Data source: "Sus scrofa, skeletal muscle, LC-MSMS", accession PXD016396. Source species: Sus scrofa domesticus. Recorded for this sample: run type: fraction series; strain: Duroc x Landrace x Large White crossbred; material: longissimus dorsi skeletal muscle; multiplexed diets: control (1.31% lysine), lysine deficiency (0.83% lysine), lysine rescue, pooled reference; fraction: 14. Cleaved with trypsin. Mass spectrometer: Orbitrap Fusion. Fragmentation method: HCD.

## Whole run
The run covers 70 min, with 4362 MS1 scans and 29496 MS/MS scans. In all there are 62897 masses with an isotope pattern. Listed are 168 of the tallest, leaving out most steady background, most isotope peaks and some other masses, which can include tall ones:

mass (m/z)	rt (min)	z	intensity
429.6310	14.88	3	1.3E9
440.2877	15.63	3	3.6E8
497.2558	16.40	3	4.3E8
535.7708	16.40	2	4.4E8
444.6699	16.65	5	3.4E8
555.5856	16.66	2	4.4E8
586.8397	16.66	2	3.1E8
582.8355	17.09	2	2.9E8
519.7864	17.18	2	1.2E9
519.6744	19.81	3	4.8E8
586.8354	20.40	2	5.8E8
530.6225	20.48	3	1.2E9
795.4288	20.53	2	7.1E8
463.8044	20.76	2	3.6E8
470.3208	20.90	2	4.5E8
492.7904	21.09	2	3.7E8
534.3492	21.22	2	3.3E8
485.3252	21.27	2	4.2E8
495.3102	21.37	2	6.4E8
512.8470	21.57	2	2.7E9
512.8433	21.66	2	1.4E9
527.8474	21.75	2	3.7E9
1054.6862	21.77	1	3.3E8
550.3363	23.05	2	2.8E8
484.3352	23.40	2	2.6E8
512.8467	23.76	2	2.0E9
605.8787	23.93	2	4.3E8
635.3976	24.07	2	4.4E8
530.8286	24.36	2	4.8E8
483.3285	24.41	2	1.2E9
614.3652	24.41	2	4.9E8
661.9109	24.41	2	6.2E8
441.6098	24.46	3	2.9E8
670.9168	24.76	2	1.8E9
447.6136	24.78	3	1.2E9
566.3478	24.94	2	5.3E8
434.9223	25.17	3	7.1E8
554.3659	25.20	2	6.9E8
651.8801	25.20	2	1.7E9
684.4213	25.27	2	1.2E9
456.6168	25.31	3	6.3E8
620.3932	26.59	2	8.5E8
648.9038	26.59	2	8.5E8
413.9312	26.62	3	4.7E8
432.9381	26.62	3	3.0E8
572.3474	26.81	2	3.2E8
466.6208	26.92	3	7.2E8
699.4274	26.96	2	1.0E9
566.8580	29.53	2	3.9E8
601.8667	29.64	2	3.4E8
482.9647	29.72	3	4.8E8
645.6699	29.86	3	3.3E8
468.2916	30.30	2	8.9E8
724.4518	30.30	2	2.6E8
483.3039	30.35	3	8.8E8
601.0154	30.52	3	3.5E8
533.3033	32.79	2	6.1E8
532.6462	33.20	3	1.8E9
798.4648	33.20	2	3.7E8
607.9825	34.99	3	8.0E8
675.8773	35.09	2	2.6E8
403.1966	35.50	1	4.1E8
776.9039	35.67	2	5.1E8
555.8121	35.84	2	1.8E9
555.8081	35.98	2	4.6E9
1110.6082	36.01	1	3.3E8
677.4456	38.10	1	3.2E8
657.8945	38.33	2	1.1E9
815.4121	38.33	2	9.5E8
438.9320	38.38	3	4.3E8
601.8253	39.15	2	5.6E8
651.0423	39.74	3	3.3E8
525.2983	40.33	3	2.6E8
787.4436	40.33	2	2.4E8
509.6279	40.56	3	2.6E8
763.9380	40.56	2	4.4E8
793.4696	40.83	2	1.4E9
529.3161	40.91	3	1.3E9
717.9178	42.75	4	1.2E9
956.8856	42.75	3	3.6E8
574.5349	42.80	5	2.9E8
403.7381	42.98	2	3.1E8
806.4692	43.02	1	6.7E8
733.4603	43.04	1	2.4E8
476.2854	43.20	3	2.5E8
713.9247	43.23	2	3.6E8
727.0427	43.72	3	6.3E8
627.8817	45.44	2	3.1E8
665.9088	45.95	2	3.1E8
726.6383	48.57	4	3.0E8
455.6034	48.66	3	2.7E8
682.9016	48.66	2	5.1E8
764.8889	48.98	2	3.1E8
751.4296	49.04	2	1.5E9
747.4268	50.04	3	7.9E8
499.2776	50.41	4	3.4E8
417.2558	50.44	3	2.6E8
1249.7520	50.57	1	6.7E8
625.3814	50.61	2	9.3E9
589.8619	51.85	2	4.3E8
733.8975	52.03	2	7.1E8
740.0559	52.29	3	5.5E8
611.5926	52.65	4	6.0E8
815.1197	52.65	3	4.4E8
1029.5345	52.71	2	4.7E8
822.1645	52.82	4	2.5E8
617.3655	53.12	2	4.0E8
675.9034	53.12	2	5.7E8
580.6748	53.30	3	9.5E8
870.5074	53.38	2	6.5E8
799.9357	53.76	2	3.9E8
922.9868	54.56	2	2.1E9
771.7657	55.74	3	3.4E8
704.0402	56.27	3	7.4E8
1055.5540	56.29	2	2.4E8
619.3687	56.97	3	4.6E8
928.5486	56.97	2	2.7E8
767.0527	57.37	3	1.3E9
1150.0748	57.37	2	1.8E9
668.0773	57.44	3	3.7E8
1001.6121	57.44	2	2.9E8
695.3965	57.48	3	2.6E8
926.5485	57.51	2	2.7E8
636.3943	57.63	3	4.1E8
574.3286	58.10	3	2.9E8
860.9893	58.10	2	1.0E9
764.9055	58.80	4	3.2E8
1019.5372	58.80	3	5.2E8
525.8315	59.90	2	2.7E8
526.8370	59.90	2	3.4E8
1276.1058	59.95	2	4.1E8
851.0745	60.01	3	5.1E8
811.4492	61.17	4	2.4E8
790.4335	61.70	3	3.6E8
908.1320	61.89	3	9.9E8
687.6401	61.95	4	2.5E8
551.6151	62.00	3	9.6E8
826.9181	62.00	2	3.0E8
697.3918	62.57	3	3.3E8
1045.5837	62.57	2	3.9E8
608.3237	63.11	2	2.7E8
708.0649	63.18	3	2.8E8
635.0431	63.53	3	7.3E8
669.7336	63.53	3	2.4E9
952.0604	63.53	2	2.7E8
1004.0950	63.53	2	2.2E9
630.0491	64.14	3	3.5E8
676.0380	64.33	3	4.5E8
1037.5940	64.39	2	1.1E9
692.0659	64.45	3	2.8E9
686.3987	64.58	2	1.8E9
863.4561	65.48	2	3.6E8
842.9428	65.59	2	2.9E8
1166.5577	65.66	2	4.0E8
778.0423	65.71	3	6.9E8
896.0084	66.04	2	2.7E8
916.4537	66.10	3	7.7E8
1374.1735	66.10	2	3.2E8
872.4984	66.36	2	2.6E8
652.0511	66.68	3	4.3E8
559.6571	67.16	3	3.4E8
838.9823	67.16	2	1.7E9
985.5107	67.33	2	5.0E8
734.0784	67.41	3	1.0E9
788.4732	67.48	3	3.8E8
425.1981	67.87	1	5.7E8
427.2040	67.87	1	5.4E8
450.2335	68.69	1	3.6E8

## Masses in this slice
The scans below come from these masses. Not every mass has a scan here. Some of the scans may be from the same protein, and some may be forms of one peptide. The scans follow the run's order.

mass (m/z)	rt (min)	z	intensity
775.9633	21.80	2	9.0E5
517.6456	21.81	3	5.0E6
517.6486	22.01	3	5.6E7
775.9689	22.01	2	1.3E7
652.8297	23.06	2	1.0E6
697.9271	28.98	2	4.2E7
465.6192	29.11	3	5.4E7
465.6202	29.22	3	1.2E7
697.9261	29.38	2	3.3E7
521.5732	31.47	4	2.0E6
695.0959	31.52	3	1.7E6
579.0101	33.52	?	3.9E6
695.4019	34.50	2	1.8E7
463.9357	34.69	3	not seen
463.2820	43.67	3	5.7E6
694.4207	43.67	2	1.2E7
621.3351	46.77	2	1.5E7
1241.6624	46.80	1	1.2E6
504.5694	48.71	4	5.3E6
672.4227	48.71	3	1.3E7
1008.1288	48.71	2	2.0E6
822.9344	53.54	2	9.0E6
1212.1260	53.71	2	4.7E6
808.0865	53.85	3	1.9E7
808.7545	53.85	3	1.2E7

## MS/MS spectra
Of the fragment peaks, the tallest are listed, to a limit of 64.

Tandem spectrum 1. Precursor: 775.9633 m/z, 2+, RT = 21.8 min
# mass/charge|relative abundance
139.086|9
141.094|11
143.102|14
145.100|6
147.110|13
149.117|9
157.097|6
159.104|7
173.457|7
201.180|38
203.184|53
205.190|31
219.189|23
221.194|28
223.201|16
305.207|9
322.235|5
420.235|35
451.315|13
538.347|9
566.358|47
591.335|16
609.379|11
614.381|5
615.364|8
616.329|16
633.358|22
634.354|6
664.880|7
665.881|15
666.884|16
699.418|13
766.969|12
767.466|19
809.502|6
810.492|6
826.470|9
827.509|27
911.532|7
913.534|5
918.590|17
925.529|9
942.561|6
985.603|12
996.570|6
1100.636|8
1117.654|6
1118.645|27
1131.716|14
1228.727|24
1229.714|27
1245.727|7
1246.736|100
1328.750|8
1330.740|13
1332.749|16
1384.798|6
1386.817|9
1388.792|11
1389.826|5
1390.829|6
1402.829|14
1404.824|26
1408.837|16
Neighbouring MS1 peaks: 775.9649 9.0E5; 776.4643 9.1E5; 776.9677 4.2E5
What each peak is:
420.24	b1
451.32	y1
538.35	y2
566.36	y8^2
609.38	y3
616.33	b3-NH3
633.36	b3
766.97	prec-H2O^2
767.47	prec-NH3^2
826.47	b5-NH3
918.59	y6
925.53	b6-NH3
942.56	b6
996.57	b7-NH3
1100.64	b8
1131.72	y8
First choice: [+304.2054]-DGRPLVASK[+304.2054]
ID confidence: good, 90%
Source protein: Ig-like domain-containing protein (A0A8D1ISA2)

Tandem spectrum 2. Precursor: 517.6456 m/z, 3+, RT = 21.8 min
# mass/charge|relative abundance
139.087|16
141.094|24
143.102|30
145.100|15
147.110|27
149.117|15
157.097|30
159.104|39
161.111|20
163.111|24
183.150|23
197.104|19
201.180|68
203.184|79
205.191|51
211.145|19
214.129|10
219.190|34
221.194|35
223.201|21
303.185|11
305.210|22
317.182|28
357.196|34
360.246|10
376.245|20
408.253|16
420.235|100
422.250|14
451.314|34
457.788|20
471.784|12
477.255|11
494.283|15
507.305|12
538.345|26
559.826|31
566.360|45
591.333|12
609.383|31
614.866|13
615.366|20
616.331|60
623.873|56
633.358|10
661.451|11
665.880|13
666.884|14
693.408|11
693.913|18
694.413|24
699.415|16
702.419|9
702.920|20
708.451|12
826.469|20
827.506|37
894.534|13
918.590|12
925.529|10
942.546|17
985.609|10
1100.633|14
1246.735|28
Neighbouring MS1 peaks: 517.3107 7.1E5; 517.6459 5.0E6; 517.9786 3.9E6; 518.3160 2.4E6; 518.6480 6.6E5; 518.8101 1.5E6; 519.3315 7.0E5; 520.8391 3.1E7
Same neutral mass as scan 1, at another charge and at about the same time. The peaks in common include scan 1's b3, b6, b8, y1, y2, y3, y6 and y8^2.
What each peak is:
305.21	intact tag
317.18	b3^2
357.20	b4-NH3^2
420.24	b1
422.25	b5^2
451.31	y1
471.78	b6^2
477.26	b2
507.31	b7^2
538.35	y2
566.36	y8^2
609.38	y3
616.33	b3-NH3
633.36	b3
708.45	y4
826.47	b5-NH3
918.59	y6
925.53	b6-NH3
942.55	b6
1100.63	b8
First choice: [+304.2054]-DGRPLVASK[+304.2054]
ID confidence: good, 90%
Source protein: Ig-like domain-containing protein (A0A8D1ISA2)

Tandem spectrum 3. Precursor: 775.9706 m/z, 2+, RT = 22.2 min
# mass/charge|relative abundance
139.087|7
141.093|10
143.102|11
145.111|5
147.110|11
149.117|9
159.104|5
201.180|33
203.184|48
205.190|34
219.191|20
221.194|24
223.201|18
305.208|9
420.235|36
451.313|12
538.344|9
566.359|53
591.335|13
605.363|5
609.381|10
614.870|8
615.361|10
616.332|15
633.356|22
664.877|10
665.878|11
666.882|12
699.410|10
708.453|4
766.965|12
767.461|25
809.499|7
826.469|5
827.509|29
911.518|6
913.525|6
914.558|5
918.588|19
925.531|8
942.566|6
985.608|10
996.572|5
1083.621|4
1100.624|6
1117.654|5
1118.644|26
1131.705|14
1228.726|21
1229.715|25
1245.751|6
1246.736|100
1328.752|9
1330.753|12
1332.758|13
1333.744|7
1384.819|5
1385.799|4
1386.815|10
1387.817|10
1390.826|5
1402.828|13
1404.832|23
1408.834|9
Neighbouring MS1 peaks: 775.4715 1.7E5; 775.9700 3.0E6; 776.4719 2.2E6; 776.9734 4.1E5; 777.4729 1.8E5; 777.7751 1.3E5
Same neutral mass as scan 2, at another charge and at about the same time. The peaks in common include scan 2's b6, b8, y1, y2, y3, y4, y6 and y8^2.
What each peak is:
305.21	intact tag
420.24	b1
451.31	y1
538.34	y2
566.36	y8^2
605.36	a3
609.38	y3
616.33	b3-NH3
633.36	b3
708.45	y4
766.97	prec-H2O^2
767.46	prec-NH3^2
826.47	b5-NH3
914.56	a6
918.59	y6
925.53	b6-NH3
942.57	b6
996.57	b7-NH3
1100.62	b8
1131.71	y8
First choice: [+304.2054]-DGRPLVASK[+304.2054]
ID confidence: firm, 99%
Source protein: Ig-like domain-containing protein (A0A8D1ISA2)

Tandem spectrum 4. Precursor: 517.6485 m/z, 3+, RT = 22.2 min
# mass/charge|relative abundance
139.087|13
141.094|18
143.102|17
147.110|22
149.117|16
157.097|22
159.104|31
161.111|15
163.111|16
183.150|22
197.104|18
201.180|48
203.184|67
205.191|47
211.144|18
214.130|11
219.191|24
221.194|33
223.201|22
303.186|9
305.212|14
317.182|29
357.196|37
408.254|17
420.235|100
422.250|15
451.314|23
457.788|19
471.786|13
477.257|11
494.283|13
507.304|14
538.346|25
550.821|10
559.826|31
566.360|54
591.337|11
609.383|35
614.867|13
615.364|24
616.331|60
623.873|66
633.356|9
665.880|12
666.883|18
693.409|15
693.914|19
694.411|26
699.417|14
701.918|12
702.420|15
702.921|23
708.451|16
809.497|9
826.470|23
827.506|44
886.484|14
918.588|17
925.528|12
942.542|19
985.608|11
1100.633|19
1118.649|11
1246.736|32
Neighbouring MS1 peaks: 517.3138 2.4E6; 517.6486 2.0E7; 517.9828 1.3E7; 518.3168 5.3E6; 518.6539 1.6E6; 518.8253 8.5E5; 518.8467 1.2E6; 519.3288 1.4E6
Same neutral mass as scan 3, in a different charge state and at about the same time. Shared peaks include scan 3's b3, b8, y1, y2, y3, y4, y6 and y8^2.
What each peak is:
305.21	intact tag
317.18	b3^2
357.20	b4-NH3^2
420.24	b1
422.25	b5^2
451.31	y1
471.79	b6^2
477.26	b2
507.30	b7^2
538.35	y2
550.82	b8^2
566.36	y8^2
609.38	y3
616.33	b3-NH3
633.36	b3
708.45	y4
826.47	b5-NH3
918.59	y6
925.53	b6-NH3
1100.63	b8
First choice: [+304.2054]-DGRPLVASK[+304.2054]
ID confidence: firm, 99%
Source protein: Ig-like domain-containing protein (A0A8D1ISA2)

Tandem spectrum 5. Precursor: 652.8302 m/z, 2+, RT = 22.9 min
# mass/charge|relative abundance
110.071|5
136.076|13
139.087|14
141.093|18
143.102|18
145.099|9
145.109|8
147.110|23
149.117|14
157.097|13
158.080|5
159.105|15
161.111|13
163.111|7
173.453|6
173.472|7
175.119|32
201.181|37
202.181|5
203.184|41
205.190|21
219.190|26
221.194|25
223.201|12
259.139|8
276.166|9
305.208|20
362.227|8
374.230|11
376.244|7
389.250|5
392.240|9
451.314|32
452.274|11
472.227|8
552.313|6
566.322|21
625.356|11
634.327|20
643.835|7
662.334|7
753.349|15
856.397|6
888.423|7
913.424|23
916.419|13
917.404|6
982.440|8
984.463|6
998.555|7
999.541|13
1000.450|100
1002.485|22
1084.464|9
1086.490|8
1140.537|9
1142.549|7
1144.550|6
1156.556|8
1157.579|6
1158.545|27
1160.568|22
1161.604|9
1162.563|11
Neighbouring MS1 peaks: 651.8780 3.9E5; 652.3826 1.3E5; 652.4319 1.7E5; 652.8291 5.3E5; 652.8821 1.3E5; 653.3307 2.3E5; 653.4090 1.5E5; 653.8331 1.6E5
What each peak is:
136.08	imm(Y)
175.12	y1
259.14	y2-NH3
276.17	y2
389.25	y3
392.24	b1
552.31	y4
753.35	b5
856.40	y7
888.42	a6
913.42	y8
916.42	b6
First choice: [+304.2054]-SGGSC[+57.0215]YITR
ID confidence: firm, 99%
Source protein: Ig-like domain-containing protein (A0A8D1ISA2)

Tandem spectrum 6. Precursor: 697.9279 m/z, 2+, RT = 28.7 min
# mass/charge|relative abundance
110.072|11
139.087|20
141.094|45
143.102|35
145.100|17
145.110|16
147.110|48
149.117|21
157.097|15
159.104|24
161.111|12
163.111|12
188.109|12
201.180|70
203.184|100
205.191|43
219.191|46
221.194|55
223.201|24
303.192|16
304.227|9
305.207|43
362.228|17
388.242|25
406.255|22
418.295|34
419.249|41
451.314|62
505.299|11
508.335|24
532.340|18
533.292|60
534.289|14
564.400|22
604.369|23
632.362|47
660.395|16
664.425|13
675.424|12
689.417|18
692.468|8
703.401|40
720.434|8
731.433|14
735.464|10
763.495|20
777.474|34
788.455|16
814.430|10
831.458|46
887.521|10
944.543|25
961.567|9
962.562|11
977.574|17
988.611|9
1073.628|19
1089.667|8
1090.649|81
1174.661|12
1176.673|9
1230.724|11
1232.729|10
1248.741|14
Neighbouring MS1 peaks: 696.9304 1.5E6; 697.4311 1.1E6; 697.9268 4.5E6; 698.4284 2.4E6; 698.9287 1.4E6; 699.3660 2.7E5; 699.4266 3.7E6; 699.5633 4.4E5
What each peak is:
419.25	b1
451.31	y1
505.30	a2
533.29	b2
564.40	y2
604.37	a3
632.36	b3
675.42	y3-NH3
689.42	prec-NH3^2
703.40	b4
763.50	y4
814.43	b5-NH3
831.46	b5
944.54	b6
First choice: [+304.2054]-NNVAQLK[+304.2054]
ID confidence: firm, 98%
Source protein: Ig-like domain-containing protein (A0A8D1ISA2)

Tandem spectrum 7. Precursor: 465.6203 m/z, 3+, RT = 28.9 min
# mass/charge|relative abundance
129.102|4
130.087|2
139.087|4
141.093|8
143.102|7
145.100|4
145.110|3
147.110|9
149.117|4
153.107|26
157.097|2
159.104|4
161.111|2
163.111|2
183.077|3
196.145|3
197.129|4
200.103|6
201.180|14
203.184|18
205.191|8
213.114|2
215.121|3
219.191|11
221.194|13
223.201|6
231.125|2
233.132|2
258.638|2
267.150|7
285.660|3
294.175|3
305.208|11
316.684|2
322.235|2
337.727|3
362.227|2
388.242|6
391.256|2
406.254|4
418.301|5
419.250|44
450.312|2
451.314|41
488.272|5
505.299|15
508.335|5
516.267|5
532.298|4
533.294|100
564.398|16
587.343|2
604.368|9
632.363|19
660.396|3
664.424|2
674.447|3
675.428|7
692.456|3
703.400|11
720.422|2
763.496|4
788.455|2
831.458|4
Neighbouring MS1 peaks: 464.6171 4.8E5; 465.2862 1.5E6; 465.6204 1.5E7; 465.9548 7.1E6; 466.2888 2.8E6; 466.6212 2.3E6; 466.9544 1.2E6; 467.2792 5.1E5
Same neutral mass as scan 6, at another charge and at about the same time. Recurring here: that scan's b1, b2, b3, b4, b5, y1, y2 and y4.
What each peak is:
200.10	AQ internal
391.26	a1
419.25	b1
451.31	y1
505.30	a2
516.27	b2-NH3
533.29	b2
564.40	y2
604.37	a3
632.36	b3
674.45	y3-H2O
675.43	y3-NH3
692.46	y3
703.40	b4
763.50	y4
831.46	b5
First choice: [+304.2054]-NNVAQLK[+304.2054]
ID confidence: firm, 99%
Source protein: Ig-like domain-containing protein (A0A8D1ISA2)

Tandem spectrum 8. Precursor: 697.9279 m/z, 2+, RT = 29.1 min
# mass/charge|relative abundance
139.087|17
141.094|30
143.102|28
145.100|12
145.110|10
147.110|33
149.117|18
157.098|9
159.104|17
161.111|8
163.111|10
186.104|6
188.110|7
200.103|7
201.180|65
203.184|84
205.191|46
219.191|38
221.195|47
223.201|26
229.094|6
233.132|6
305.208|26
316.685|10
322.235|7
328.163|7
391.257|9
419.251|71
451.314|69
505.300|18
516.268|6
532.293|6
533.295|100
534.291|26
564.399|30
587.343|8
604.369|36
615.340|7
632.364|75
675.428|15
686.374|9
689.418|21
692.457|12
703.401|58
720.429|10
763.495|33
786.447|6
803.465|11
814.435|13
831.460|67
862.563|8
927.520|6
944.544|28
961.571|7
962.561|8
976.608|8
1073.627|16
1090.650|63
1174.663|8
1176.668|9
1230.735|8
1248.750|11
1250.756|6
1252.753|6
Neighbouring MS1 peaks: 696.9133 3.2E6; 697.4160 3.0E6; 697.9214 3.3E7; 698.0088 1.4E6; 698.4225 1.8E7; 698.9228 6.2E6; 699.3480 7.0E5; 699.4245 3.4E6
Same precursor as scan 6 and at about the same time. Recurring here: scan 6's b2, b3, b4, b5, b6, y1, y2 and y4.
What each peak is:
200.10	AQ internal
391.26	a1
419.25	b1
451.31	y1
505.30	a2
516.27	b2-NH3
533.30	b2
564.40	y2
604.37	a3
615.34	b3-NH3
632.36	b3
675.43	y3-NH3
686.37	b4-NH3
689.42	prec-NH3^2
692.46	y3
703.40	b4
763.50	y4
803.47	a5
814.44	b5-NH3
831.46	b5
862.56	y5
927.52	b6-NH3
944.54	b6
976.61	y6
First choice: [+304.2054]-NNVAQLK[+304.2054]
ID confidence: firm, 99%
Source protein: Ig-like domain-containing protein (A0A8D1ISA2)

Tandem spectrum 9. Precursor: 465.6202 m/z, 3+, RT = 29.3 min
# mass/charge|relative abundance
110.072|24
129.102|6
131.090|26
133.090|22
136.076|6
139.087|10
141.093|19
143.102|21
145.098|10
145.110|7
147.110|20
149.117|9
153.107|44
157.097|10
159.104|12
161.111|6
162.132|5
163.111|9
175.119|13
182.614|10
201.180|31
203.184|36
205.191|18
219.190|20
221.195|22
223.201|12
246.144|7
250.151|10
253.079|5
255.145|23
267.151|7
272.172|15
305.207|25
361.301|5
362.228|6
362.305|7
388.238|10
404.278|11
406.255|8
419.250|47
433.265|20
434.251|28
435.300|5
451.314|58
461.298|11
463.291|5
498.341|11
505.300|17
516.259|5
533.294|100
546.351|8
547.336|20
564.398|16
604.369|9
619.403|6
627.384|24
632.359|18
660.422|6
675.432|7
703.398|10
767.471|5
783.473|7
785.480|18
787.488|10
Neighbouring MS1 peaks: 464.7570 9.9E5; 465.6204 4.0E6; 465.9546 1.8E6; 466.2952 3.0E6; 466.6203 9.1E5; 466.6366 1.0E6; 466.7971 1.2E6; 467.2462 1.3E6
Same precursor as scan 7 and at about the same time. Recurring here: that scan's b1, b2, b3, b4, y1 and y2.
What each peak is:
305.21	intact tag
419.25	b1
451.31	y1
505.30	a2
533.29	b2
564.40	y2
604.37	a3
632.36	b3
675.43	y3-NH3
703.40	b4
First choice: [+304.2054]-NNVAQLK[+304.2054]
ID confidence: firm, 99%
Source protein: Ig-like domain-containing protein (A0A8D1ISA2)

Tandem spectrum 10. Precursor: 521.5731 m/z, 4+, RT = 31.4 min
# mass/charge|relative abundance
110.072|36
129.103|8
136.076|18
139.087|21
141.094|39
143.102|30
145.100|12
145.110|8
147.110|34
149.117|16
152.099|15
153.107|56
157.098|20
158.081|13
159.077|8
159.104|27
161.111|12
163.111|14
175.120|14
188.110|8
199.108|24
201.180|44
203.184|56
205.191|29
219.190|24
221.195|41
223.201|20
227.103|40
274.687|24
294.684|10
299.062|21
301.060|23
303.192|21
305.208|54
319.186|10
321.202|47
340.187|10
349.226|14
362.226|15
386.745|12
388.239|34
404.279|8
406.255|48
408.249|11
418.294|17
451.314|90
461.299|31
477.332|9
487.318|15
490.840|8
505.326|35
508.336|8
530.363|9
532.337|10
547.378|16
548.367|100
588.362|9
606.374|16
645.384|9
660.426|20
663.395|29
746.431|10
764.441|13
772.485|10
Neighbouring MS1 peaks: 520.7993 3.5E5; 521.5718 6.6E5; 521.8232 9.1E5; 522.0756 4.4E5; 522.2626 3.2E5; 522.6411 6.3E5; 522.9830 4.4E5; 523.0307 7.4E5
What each peak is:
274.69	y2^2
340.19	PEL internal
406.26	b1
451.31	y1
477.33	a2
487.32	b2-H2O
490.84	y3^2
505.33	b2
547.38	y4^2
548.37	y2
588.36	b3-H2O
606.37	b3
645.38	b4-H2O
660.43	y6^2
663.40	b4
746.43	b5-H2O
764.44	b5
772.49	PELK[+304.2054] internal
First choice: [+304.2054]-TVTGTPELK[+304.2054]PK[+304.2054]
ID confidence: firm, 99%
Source protein: Ig-like domain-containing protein (A0A8D1ISA2)

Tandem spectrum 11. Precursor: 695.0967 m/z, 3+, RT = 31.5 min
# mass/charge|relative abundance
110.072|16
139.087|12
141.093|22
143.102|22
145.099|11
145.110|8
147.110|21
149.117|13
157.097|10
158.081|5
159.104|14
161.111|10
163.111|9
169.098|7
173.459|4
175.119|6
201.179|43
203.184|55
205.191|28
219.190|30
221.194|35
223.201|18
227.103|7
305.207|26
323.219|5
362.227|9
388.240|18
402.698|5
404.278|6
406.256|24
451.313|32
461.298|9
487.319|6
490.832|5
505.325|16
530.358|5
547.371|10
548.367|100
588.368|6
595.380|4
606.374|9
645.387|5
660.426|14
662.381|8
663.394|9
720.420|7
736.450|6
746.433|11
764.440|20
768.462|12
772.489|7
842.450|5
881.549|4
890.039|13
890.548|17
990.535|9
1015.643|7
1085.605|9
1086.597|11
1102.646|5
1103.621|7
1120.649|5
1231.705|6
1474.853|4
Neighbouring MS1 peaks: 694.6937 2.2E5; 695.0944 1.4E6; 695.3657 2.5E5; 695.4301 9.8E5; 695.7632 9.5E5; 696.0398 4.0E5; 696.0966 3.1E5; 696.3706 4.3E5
Same neutral mass as scan 10, at another charge and at about the same time. The peaks in common include that scan's b3, b4, b5, y1, y2, y3^2, y4^2 and y6^2.
What each peak is:
406.26	b1
451.31	y1
487.32	b2-H2O
490.83	y3^2
505.33	b2
530.36	y2-H2O
547.37	y4^2
548.37	y2
588.37	b3-H2O
606.37	b3
645.39	b4-H2O
660.43	y6^2
663.39	b4
736.45	a5
746.43	b5-H2O
764.44	b5
768.46	b9^2
990.54	b7
1085.61	b8-H2O
1103.62	b8
First choice: [+304.2054]-TVTGTPELK[+304.2054]PK[+304.2054]
ID confidence: firm, 99%
Source protein: Ig-like domain-containing protein (A0A8D1ISA2)

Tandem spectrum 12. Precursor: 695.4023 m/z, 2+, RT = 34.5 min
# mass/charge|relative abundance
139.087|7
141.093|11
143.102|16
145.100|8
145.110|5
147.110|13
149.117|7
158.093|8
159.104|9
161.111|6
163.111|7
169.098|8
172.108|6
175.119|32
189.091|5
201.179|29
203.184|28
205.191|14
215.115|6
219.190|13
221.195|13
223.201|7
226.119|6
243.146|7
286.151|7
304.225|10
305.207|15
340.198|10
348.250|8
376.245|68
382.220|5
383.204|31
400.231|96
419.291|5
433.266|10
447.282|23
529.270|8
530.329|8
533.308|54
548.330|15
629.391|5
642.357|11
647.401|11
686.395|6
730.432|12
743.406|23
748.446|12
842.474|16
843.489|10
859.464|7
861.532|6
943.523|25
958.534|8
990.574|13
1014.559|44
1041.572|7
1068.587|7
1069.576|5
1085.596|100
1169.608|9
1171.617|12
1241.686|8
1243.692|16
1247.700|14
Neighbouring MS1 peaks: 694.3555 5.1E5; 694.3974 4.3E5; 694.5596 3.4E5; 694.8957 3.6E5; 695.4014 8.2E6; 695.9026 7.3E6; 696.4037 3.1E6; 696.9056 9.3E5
What each peak is:
158.09	y1-NH3
169.10	PA internal
175.12	y1
215.12	y2-NH3
226.12	PAG internal
286.15	y3-NH3
348.25	a1
376.25	b1
382.22	y4-H2O
383.20	y4-NH3
400.23	y4
419.29	a2
447.28	b2
529.27	y5
530.33	b3-H2O
548.33	b3
629.39	b4-H2O
642.36	y6
647.40	b4
686.40	prec-H2O^2
730.43	b5-H2O
743.41	y7
748.45	b5
842.47	y8
861.53	b6
943.52	y9
990.57	b7
1014.56	y10
First choice: [+304.2054]-AATVTLEPAGR
ID confidence: firm, 99%
Source protein: Acyl-CoA thioesterase 2 (A0A8D0R351)

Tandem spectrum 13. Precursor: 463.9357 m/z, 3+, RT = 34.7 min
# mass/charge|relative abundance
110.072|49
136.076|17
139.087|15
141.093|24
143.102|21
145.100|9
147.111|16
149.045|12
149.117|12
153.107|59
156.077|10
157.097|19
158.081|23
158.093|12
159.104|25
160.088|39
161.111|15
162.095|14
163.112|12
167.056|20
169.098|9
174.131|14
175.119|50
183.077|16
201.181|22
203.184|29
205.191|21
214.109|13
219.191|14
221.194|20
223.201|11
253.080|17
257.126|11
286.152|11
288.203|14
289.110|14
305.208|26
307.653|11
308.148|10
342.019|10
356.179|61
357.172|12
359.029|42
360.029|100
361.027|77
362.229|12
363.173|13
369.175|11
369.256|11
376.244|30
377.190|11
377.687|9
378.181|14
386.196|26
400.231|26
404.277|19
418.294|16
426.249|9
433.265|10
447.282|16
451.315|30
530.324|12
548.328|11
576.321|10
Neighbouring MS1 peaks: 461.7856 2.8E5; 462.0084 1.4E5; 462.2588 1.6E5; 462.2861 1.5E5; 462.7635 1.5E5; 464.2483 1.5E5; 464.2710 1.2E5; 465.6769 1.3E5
Same neutral mass as scan 12, at another charge and at about the same time. Shared peaks include that scan's b1, b2, b3, y1 and y4.
What each peak is:
158.09	y1-NH3
175.12	y1
286.15	y3-NH3
305.21	intact tag
376.24	b1
400.23	y4
447.28	b2
530.32	b3-H2O
548.33	b3
First choice: [+304.2054]-AATVTLEPAGR
ID confidence: good, 90%
Source protein: Acyl-CoA thioesterase 2 (A0A8D0R351)

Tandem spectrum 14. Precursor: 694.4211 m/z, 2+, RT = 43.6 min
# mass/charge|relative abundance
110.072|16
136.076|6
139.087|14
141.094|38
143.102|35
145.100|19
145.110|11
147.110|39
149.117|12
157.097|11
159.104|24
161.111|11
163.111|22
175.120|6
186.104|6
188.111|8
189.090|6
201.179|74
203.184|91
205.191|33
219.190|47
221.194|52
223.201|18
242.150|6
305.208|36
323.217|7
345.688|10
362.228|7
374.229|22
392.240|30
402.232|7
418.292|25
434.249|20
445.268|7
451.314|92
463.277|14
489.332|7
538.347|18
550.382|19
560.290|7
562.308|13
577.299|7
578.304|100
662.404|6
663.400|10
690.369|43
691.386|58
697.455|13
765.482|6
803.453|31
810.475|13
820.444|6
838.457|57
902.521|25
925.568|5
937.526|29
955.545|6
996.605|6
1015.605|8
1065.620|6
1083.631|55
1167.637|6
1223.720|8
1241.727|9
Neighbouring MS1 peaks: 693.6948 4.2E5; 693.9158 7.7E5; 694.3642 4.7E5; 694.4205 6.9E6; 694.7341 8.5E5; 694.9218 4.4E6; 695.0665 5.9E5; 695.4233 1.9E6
What each peak is:
305.21	intact tag
392.24	b1
445.27	b2-H2O
451.31	y1
463.28	b2
550.38	y2
560.29	b3-H2O
578.30	b3
691.39	b4
697.46	y3
820.44	b5-H2O
838.46	b5
925.57	y5
937.53	b6
996.61	y6
First choice: [+304.2054]-SADLFVK[+304.2054]
ID confidence: firm, 99%
Source protein: Ig-like domain-containing protein (A0A8D1ISA2)

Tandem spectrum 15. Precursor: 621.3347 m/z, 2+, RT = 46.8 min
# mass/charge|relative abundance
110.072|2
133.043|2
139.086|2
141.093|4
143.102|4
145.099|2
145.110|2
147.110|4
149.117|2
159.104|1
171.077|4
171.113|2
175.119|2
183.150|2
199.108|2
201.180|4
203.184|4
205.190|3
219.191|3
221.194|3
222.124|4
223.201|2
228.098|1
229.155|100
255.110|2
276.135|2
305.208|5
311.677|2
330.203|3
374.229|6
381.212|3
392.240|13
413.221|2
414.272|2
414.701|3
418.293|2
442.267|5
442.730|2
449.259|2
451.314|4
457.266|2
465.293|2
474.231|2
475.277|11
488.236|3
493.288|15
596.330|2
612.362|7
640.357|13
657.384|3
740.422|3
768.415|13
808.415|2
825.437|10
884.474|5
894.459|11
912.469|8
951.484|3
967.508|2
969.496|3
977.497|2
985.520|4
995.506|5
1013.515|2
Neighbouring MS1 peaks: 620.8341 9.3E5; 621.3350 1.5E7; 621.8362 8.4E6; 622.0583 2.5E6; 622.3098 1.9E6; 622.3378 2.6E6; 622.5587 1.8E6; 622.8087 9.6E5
What each peak is:
171.11	TP-CO internal
199.11	TP internal
229.16	y2
276.14	FQ internal
330.20	y3
392.24	b1
465.29	a2
475.28	b2-H2O
493.29	b2
612.36	a3
640.36	b3
740.42	a4
768.42	b4
808.42	b5-NH3
825.44	b5
884.47	a6
894.46	b6-H2O
912.47	b6
985.52	a7
995.51	b7-H2O
1013.52	b7
First choice: [+304.2054]-STFQGSTPL
ID confidence: firm, 99%
Source protein: Ig-like domain-containing protein (A0A8D1ISA2)

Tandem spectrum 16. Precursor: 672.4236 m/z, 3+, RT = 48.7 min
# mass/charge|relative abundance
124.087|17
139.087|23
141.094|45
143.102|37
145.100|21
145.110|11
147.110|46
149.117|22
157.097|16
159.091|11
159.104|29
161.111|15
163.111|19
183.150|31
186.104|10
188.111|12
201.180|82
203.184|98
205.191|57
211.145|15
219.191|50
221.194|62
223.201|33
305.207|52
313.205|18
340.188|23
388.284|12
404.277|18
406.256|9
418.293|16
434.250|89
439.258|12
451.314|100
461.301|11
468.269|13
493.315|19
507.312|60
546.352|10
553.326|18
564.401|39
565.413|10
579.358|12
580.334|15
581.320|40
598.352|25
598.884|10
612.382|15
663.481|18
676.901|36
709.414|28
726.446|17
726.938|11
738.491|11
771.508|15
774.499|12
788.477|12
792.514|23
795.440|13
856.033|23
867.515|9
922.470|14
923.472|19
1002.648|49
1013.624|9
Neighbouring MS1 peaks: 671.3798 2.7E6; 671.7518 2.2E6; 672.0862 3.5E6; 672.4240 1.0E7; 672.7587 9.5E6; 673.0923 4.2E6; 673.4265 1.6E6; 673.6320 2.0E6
What each peak is:
340.19	PIE internal
406.26	a1
434.25	b1
451.31	y1
493.32	y6-NH3^2
507.31	b3^2
553.33	a2
564.40	y2
581.32	b2
612.38	b5^2
663.48	y3
676.90	b6^2
726.45	b7^2
774.50	y4-H2O
792.51	y4
1002.65	y6
1013.62	b3
First choice: [+304.2054]-EFK[+304.2054]PIEVLK[+304.2054]
ID confidence: firm, 99%
Source protein: Ig-like domain-containing protein (A0A8D1ISA2)

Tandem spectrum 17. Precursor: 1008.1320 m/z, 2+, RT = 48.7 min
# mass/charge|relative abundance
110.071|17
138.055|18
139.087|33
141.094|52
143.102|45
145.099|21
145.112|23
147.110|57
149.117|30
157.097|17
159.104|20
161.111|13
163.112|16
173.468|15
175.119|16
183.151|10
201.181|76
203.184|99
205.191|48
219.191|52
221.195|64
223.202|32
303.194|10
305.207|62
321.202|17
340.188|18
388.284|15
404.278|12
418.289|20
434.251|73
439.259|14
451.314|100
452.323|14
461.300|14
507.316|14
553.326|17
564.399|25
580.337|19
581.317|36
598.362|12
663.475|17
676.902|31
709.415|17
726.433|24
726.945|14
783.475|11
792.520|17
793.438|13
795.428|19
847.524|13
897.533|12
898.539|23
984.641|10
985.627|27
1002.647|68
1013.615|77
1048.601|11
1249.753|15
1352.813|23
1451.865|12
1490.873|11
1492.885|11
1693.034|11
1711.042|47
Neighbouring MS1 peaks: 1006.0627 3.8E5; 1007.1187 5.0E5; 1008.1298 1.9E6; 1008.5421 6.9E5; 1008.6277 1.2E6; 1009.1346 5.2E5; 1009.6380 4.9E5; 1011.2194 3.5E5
The same neutral mass as scan 16, in a different charge state and at about the same time. The peaks in common include that scan's b3, b6^2, b7^2, y1, y2, y3, y4 and y6.
What each peak is:
434.25	b1
451.31	y1
553.33	a2
564.40	y2
581.32	b2
663.48	y3
676.90	b6^2
726.43	b7^2
792.52	y4
984.64	y6-H2O
985.63	a3
1002.65	y6
1013.62	b3
1352.81	b6
1451.87	b7
First choice: [+304.2054]-EFK[+304.2054]PIEVLK[+304.2054]
ID confidence: firm, 99%
Source protein: Ig-like domain-containing protein (A0A8D1ISA2)

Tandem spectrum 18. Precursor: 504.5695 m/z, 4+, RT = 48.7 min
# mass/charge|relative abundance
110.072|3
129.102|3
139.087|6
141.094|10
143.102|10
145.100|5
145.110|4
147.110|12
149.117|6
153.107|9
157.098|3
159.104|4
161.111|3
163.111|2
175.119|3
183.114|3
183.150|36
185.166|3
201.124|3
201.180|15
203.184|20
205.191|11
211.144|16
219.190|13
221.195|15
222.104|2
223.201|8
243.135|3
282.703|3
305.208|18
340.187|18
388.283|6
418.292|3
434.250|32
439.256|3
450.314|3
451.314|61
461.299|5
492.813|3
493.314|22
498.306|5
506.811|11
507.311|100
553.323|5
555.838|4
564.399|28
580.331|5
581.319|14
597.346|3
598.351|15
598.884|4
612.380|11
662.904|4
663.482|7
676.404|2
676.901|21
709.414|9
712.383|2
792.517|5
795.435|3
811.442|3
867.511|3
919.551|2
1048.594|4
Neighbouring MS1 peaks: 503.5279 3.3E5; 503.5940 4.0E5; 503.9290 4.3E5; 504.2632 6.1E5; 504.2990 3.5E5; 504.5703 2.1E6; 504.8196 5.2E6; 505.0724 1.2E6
The same neutral mass as scan 16, in a different charge state and at about the same time. Recurring here: that scan's b1, b2, b3^2, b5^2, b6^2, y1 and y2.
What each peak is:
183.15	PI-CO internal
211.14	PI internal
243.14	IE internal
282.70	y2^2
340.19	PIE internal
434.25	b1
439.26	PIEV internal
451.31	y1
493.31	y6-NH3^2
498.31	b3-H2O^2
507.31	b3^2
553.32	a2
555.84	b4^2
564.40	y2
581.32	b2
612.38	b5^2
676.90	b6^2
First choice: [+304.2054]-EFK[+304.2054]PIEVLK[+304.2054]
ID confidence: firm, 99%
Source protein: Ig-like domain-containing protein (A0A8D1ISA2)

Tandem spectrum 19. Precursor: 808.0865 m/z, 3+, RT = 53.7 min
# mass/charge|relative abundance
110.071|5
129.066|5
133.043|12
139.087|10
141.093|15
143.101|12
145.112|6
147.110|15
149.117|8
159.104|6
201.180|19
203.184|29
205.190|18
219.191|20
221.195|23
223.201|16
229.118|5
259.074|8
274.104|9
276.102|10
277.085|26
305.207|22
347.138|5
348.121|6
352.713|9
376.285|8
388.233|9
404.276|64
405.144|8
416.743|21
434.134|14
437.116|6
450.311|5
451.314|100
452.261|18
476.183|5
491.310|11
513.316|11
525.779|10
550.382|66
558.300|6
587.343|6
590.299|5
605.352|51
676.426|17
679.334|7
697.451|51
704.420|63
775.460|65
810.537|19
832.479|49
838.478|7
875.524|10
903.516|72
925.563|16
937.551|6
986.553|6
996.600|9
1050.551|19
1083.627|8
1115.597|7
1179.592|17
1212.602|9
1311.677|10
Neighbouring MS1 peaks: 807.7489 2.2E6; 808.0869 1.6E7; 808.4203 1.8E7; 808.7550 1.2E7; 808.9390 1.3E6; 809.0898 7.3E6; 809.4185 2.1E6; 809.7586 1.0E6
Relative to scan 14, the neutral mass is about 1034.41 Da heavier. The peaks in common include scan 14's y1, y2, y3, y5 and y6.
What each peak is:
129.07	AG internal
133.04	imm(C(cam))
229.12	DL internal
259.07	M[+15.9949]E-H2O internal
274.10	SAD internal
276.10	GAM[+15.9949] internal
277.09	M[+15.9949]E internal
347.14	AGAM[+15.9949] internal
348.12	AM[+15.9949]E internal
376.29	a1
404.28	b1
405.14	GAM[+15.9949]E internal
434.13	C[+57.0215]SAD internal
437.12	M[+15.9949]EC[+57.0215] internal
451.31	y1
491.31	b2
550.38	y2
587.34	b3-H2O
605.35	b3
676.43	a4
697.45	y3
704.42	b4
775.46	b5
810.54	y4
832.48	b6
875.52	a7
903.52	b7
925.56	y5
986.55	b8-CH4SO
996.60	y6
1050.55	b8
1083.63	y7
1115.60	b9-CH4SO
1179.59	b9
First choice: [+304.2054]-VSNVAGAM[+15.9949]EC[+57.0215]SADLFVK[+304.2054]
ID confidence: firm, 99%
Source protein: Ig-like domain-containing protein (A0A8D1ISA2)

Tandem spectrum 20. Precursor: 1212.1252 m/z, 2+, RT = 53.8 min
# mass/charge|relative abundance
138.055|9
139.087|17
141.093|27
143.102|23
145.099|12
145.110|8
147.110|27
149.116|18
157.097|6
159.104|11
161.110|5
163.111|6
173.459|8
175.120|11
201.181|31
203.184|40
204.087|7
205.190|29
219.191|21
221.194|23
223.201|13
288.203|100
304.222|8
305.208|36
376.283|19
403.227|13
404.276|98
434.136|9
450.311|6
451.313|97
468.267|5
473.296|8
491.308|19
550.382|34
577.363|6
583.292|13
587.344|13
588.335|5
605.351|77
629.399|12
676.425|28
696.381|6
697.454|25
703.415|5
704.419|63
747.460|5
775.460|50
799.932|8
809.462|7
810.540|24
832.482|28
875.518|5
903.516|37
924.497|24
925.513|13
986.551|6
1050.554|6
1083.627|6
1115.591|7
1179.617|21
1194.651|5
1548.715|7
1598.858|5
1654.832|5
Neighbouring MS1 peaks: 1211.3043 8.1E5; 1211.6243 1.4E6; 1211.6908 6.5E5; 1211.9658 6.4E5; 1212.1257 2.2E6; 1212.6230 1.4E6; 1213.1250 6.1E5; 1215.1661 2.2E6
What each peak is:
305.21	intact tag
376.28	a1
404.28	b1
451.31	y1
473.30	b2-H2O
491.31	b2
550.38	y2
577.36	a3
587.34	b3-H2O
588.34	b3-NH3
605.35	b3
676.43	a4
697.45	y3
704.42	b4
747.46	a5
775.46	b5
810.54	y4
832.48	b6
875.52	a7
903.52	b7
986.55	b8-CH4SO
1050.55	b8
1083.63	y7
1115.59	b9-CH4SO
1179.62	b9
1548.72	b13-CH4SO
1654.83	y13-CH4SO
First choice: [+304.2054]-VSNVAGAM[+15.9949]EC[+57.0215]SADLFVK[+304.2054] picked at isotope +1
ID confidence: firm, 99%
Source protein: Ig-like domain-containing protein (A0A8D1ISA2)

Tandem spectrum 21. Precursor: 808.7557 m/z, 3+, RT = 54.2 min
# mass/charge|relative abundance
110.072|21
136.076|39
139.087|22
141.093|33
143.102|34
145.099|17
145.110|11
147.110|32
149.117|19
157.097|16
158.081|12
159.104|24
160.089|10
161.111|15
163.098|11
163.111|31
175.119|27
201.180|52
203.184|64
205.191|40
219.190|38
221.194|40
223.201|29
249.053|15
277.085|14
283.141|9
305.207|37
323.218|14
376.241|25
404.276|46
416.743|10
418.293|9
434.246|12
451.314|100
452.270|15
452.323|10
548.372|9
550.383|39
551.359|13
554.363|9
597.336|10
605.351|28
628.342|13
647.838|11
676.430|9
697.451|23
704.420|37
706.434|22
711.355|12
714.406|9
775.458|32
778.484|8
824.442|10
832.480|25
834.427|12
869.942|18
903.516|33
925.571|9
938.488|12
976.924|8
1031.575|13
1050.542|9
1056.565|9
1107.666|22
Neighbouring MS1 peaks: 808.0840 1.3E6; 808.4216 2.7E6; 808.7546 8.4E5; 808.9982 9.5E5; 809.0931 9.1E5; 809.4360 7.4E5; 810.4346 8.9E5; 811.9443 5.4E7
What each peak is:
404.28	b1
451.31	y1
550.38	y2
605.35	b3
676.43	a4
697.45	y3
704.42	b4
775.46	b5
832.48	b6
903.52	b7
925.57	y5
1050.54	b8
First choice: [+304.2054]-VSNVAGAM[+15.9949]EC[+57.0215]SADLFVK[+304.2054] picked at isotope +2
ID confidence: firm, 99%
Source protein: Ig-like domain-containing protein (A0A8D1ISA2)

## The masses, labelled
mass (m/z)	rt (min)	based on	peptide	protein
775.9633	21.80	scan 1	[+304.2054]-DGRPLVASK[+304.2054]	Ig-like domain-containing protein (A0A8D1ISA2)
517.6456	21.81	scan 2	[+304.2054]-DGRPLVASK[+304.2054]	Ig-like domain-containing protein (A0A8D1ISA2)
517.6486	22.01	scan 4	[+304.2054]-DGRPLVASK[+304.2054]	Ig-like domain-containing protein (A0A8D1ISA2)
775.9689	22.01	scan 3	[+304.2054]-DGRPLVASK[+304.2054]	Ig-like domain-containing protein (A0A8D1ISA2)
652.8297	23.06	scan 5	[+304.2054]-SGGSC[+57.0215]YITR	Ig-like domain-containing protein (A0A8D1ISA2)
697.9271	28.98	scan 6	[+304.2054]-NNVAQLK[+304.2054]	Ig-like domain-containing protein (A0A8D1ISA2)
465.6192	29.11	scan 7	[+304.2054]-NNVAQLK[+304.2054]	Ig-like domain-containing protein (A0A8D1ISA2)
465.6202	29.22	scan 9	[+304.2054]-NNVAQLK[+304.2054]	Ig-like domain-containing protein (A0A8D1ISA2)
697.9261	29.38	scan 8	[+304.2054]-NNVAQLK[+304.2054]	Ig-like domain-containing protein (A0A8D1ISA2)
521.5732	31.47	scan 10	[+304.2054]-TVTGTPELK[+304.2054]PK[+304.2054]	Ig-like domain-containing protein (A0A8D1ISA2)
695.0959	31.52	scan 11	[+304.2054]-TVTGTPELK[+304.2054]PK[+304.2054]	Ig-like domain-containing protein (A0A8D1ISA2)
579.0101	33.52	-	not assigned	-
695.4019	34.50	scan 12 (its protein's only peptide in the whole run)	[+304.2054]-AATVTLEPAGR	Acyl-CoA thioesterase 2 (A0A8D0R351) (rests on one peptide)
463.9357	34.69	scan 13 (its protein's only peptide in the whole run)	[+304.2054]-AATVTLEPAGR	Acyl-CoA thioesterase 2 (A0A8D0R351) (rests on one peptide)
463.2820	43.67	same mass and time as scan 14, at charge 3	[+304.2054]-SADLFVK[+304.2054]	Ig-like domain-containing protein (A0A8D1ISA2)
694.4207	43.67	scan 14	[+304.2054]-SADLFVK[+304.2054]	Ig-like domain-containing protein (A0A8D1ISA2)
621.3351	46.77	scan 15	[+304.2054]-STFQGSTPL	Ig-like domain-containing protein (A0A8D1ISA2)
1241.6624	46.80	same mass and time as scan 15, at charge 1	[+304.2054]-STFQGSTPL	Ig-like domain-containing protein (A0A8D1ISA2)
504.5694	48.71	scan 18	[+304.2054]-EFK[+304.2054]PIEVLK[+304.2054]	Ig-like domain-containing protein (A0A8D1ISA2)
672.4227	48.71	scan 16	[+304.2054]-EFK[+304.2054]PIEVLK[+304.2054]	Ig-like domain-containing protein (A0A8D1ISA2)
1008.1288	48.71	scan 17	[+304.2054]-EFK[+304.2054]PIEVLK[+304.2054]	Ig-like domain-containing protein (A0A8D1ISA2)
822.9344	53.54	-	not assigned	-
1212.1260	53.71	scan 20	[+304.2054]-VSNVAGAM[+15.9949]EC[+57.0215]SADLFVK[+304.2054] picked at isotope +1	Ig-like domain-containing protein (A0A8D1ISA2)
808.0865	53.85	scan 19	[+304.2054]-VSNVAGAM[+15.9949]EC[+57.0215]SADLFVK[+304.2054]	Ig-like domain-containing protein (A0A8D1ISA2)
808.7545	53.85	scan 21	[+304.2054]-VSNVAGAM[+15.9949]EC[+57.0215]SADLFVK[+304.2054] picked at isotope +2	Ig-like domain-containing protein (A0A8D1ISA2)

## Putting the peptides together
- Scans 1, 2, 3, 4, 5, 6, 7, 8, 9, 10, 11, 14, 15, 16, 17, 18, 19, 20 and 21: 8 peptides of Ig-like domain-containing protein (A0A8D1ISA2). These scans cover residues 10-20, 24-32, 40-46, 186-194, 207-215, 239-255 and 357-365 of its 545 residues.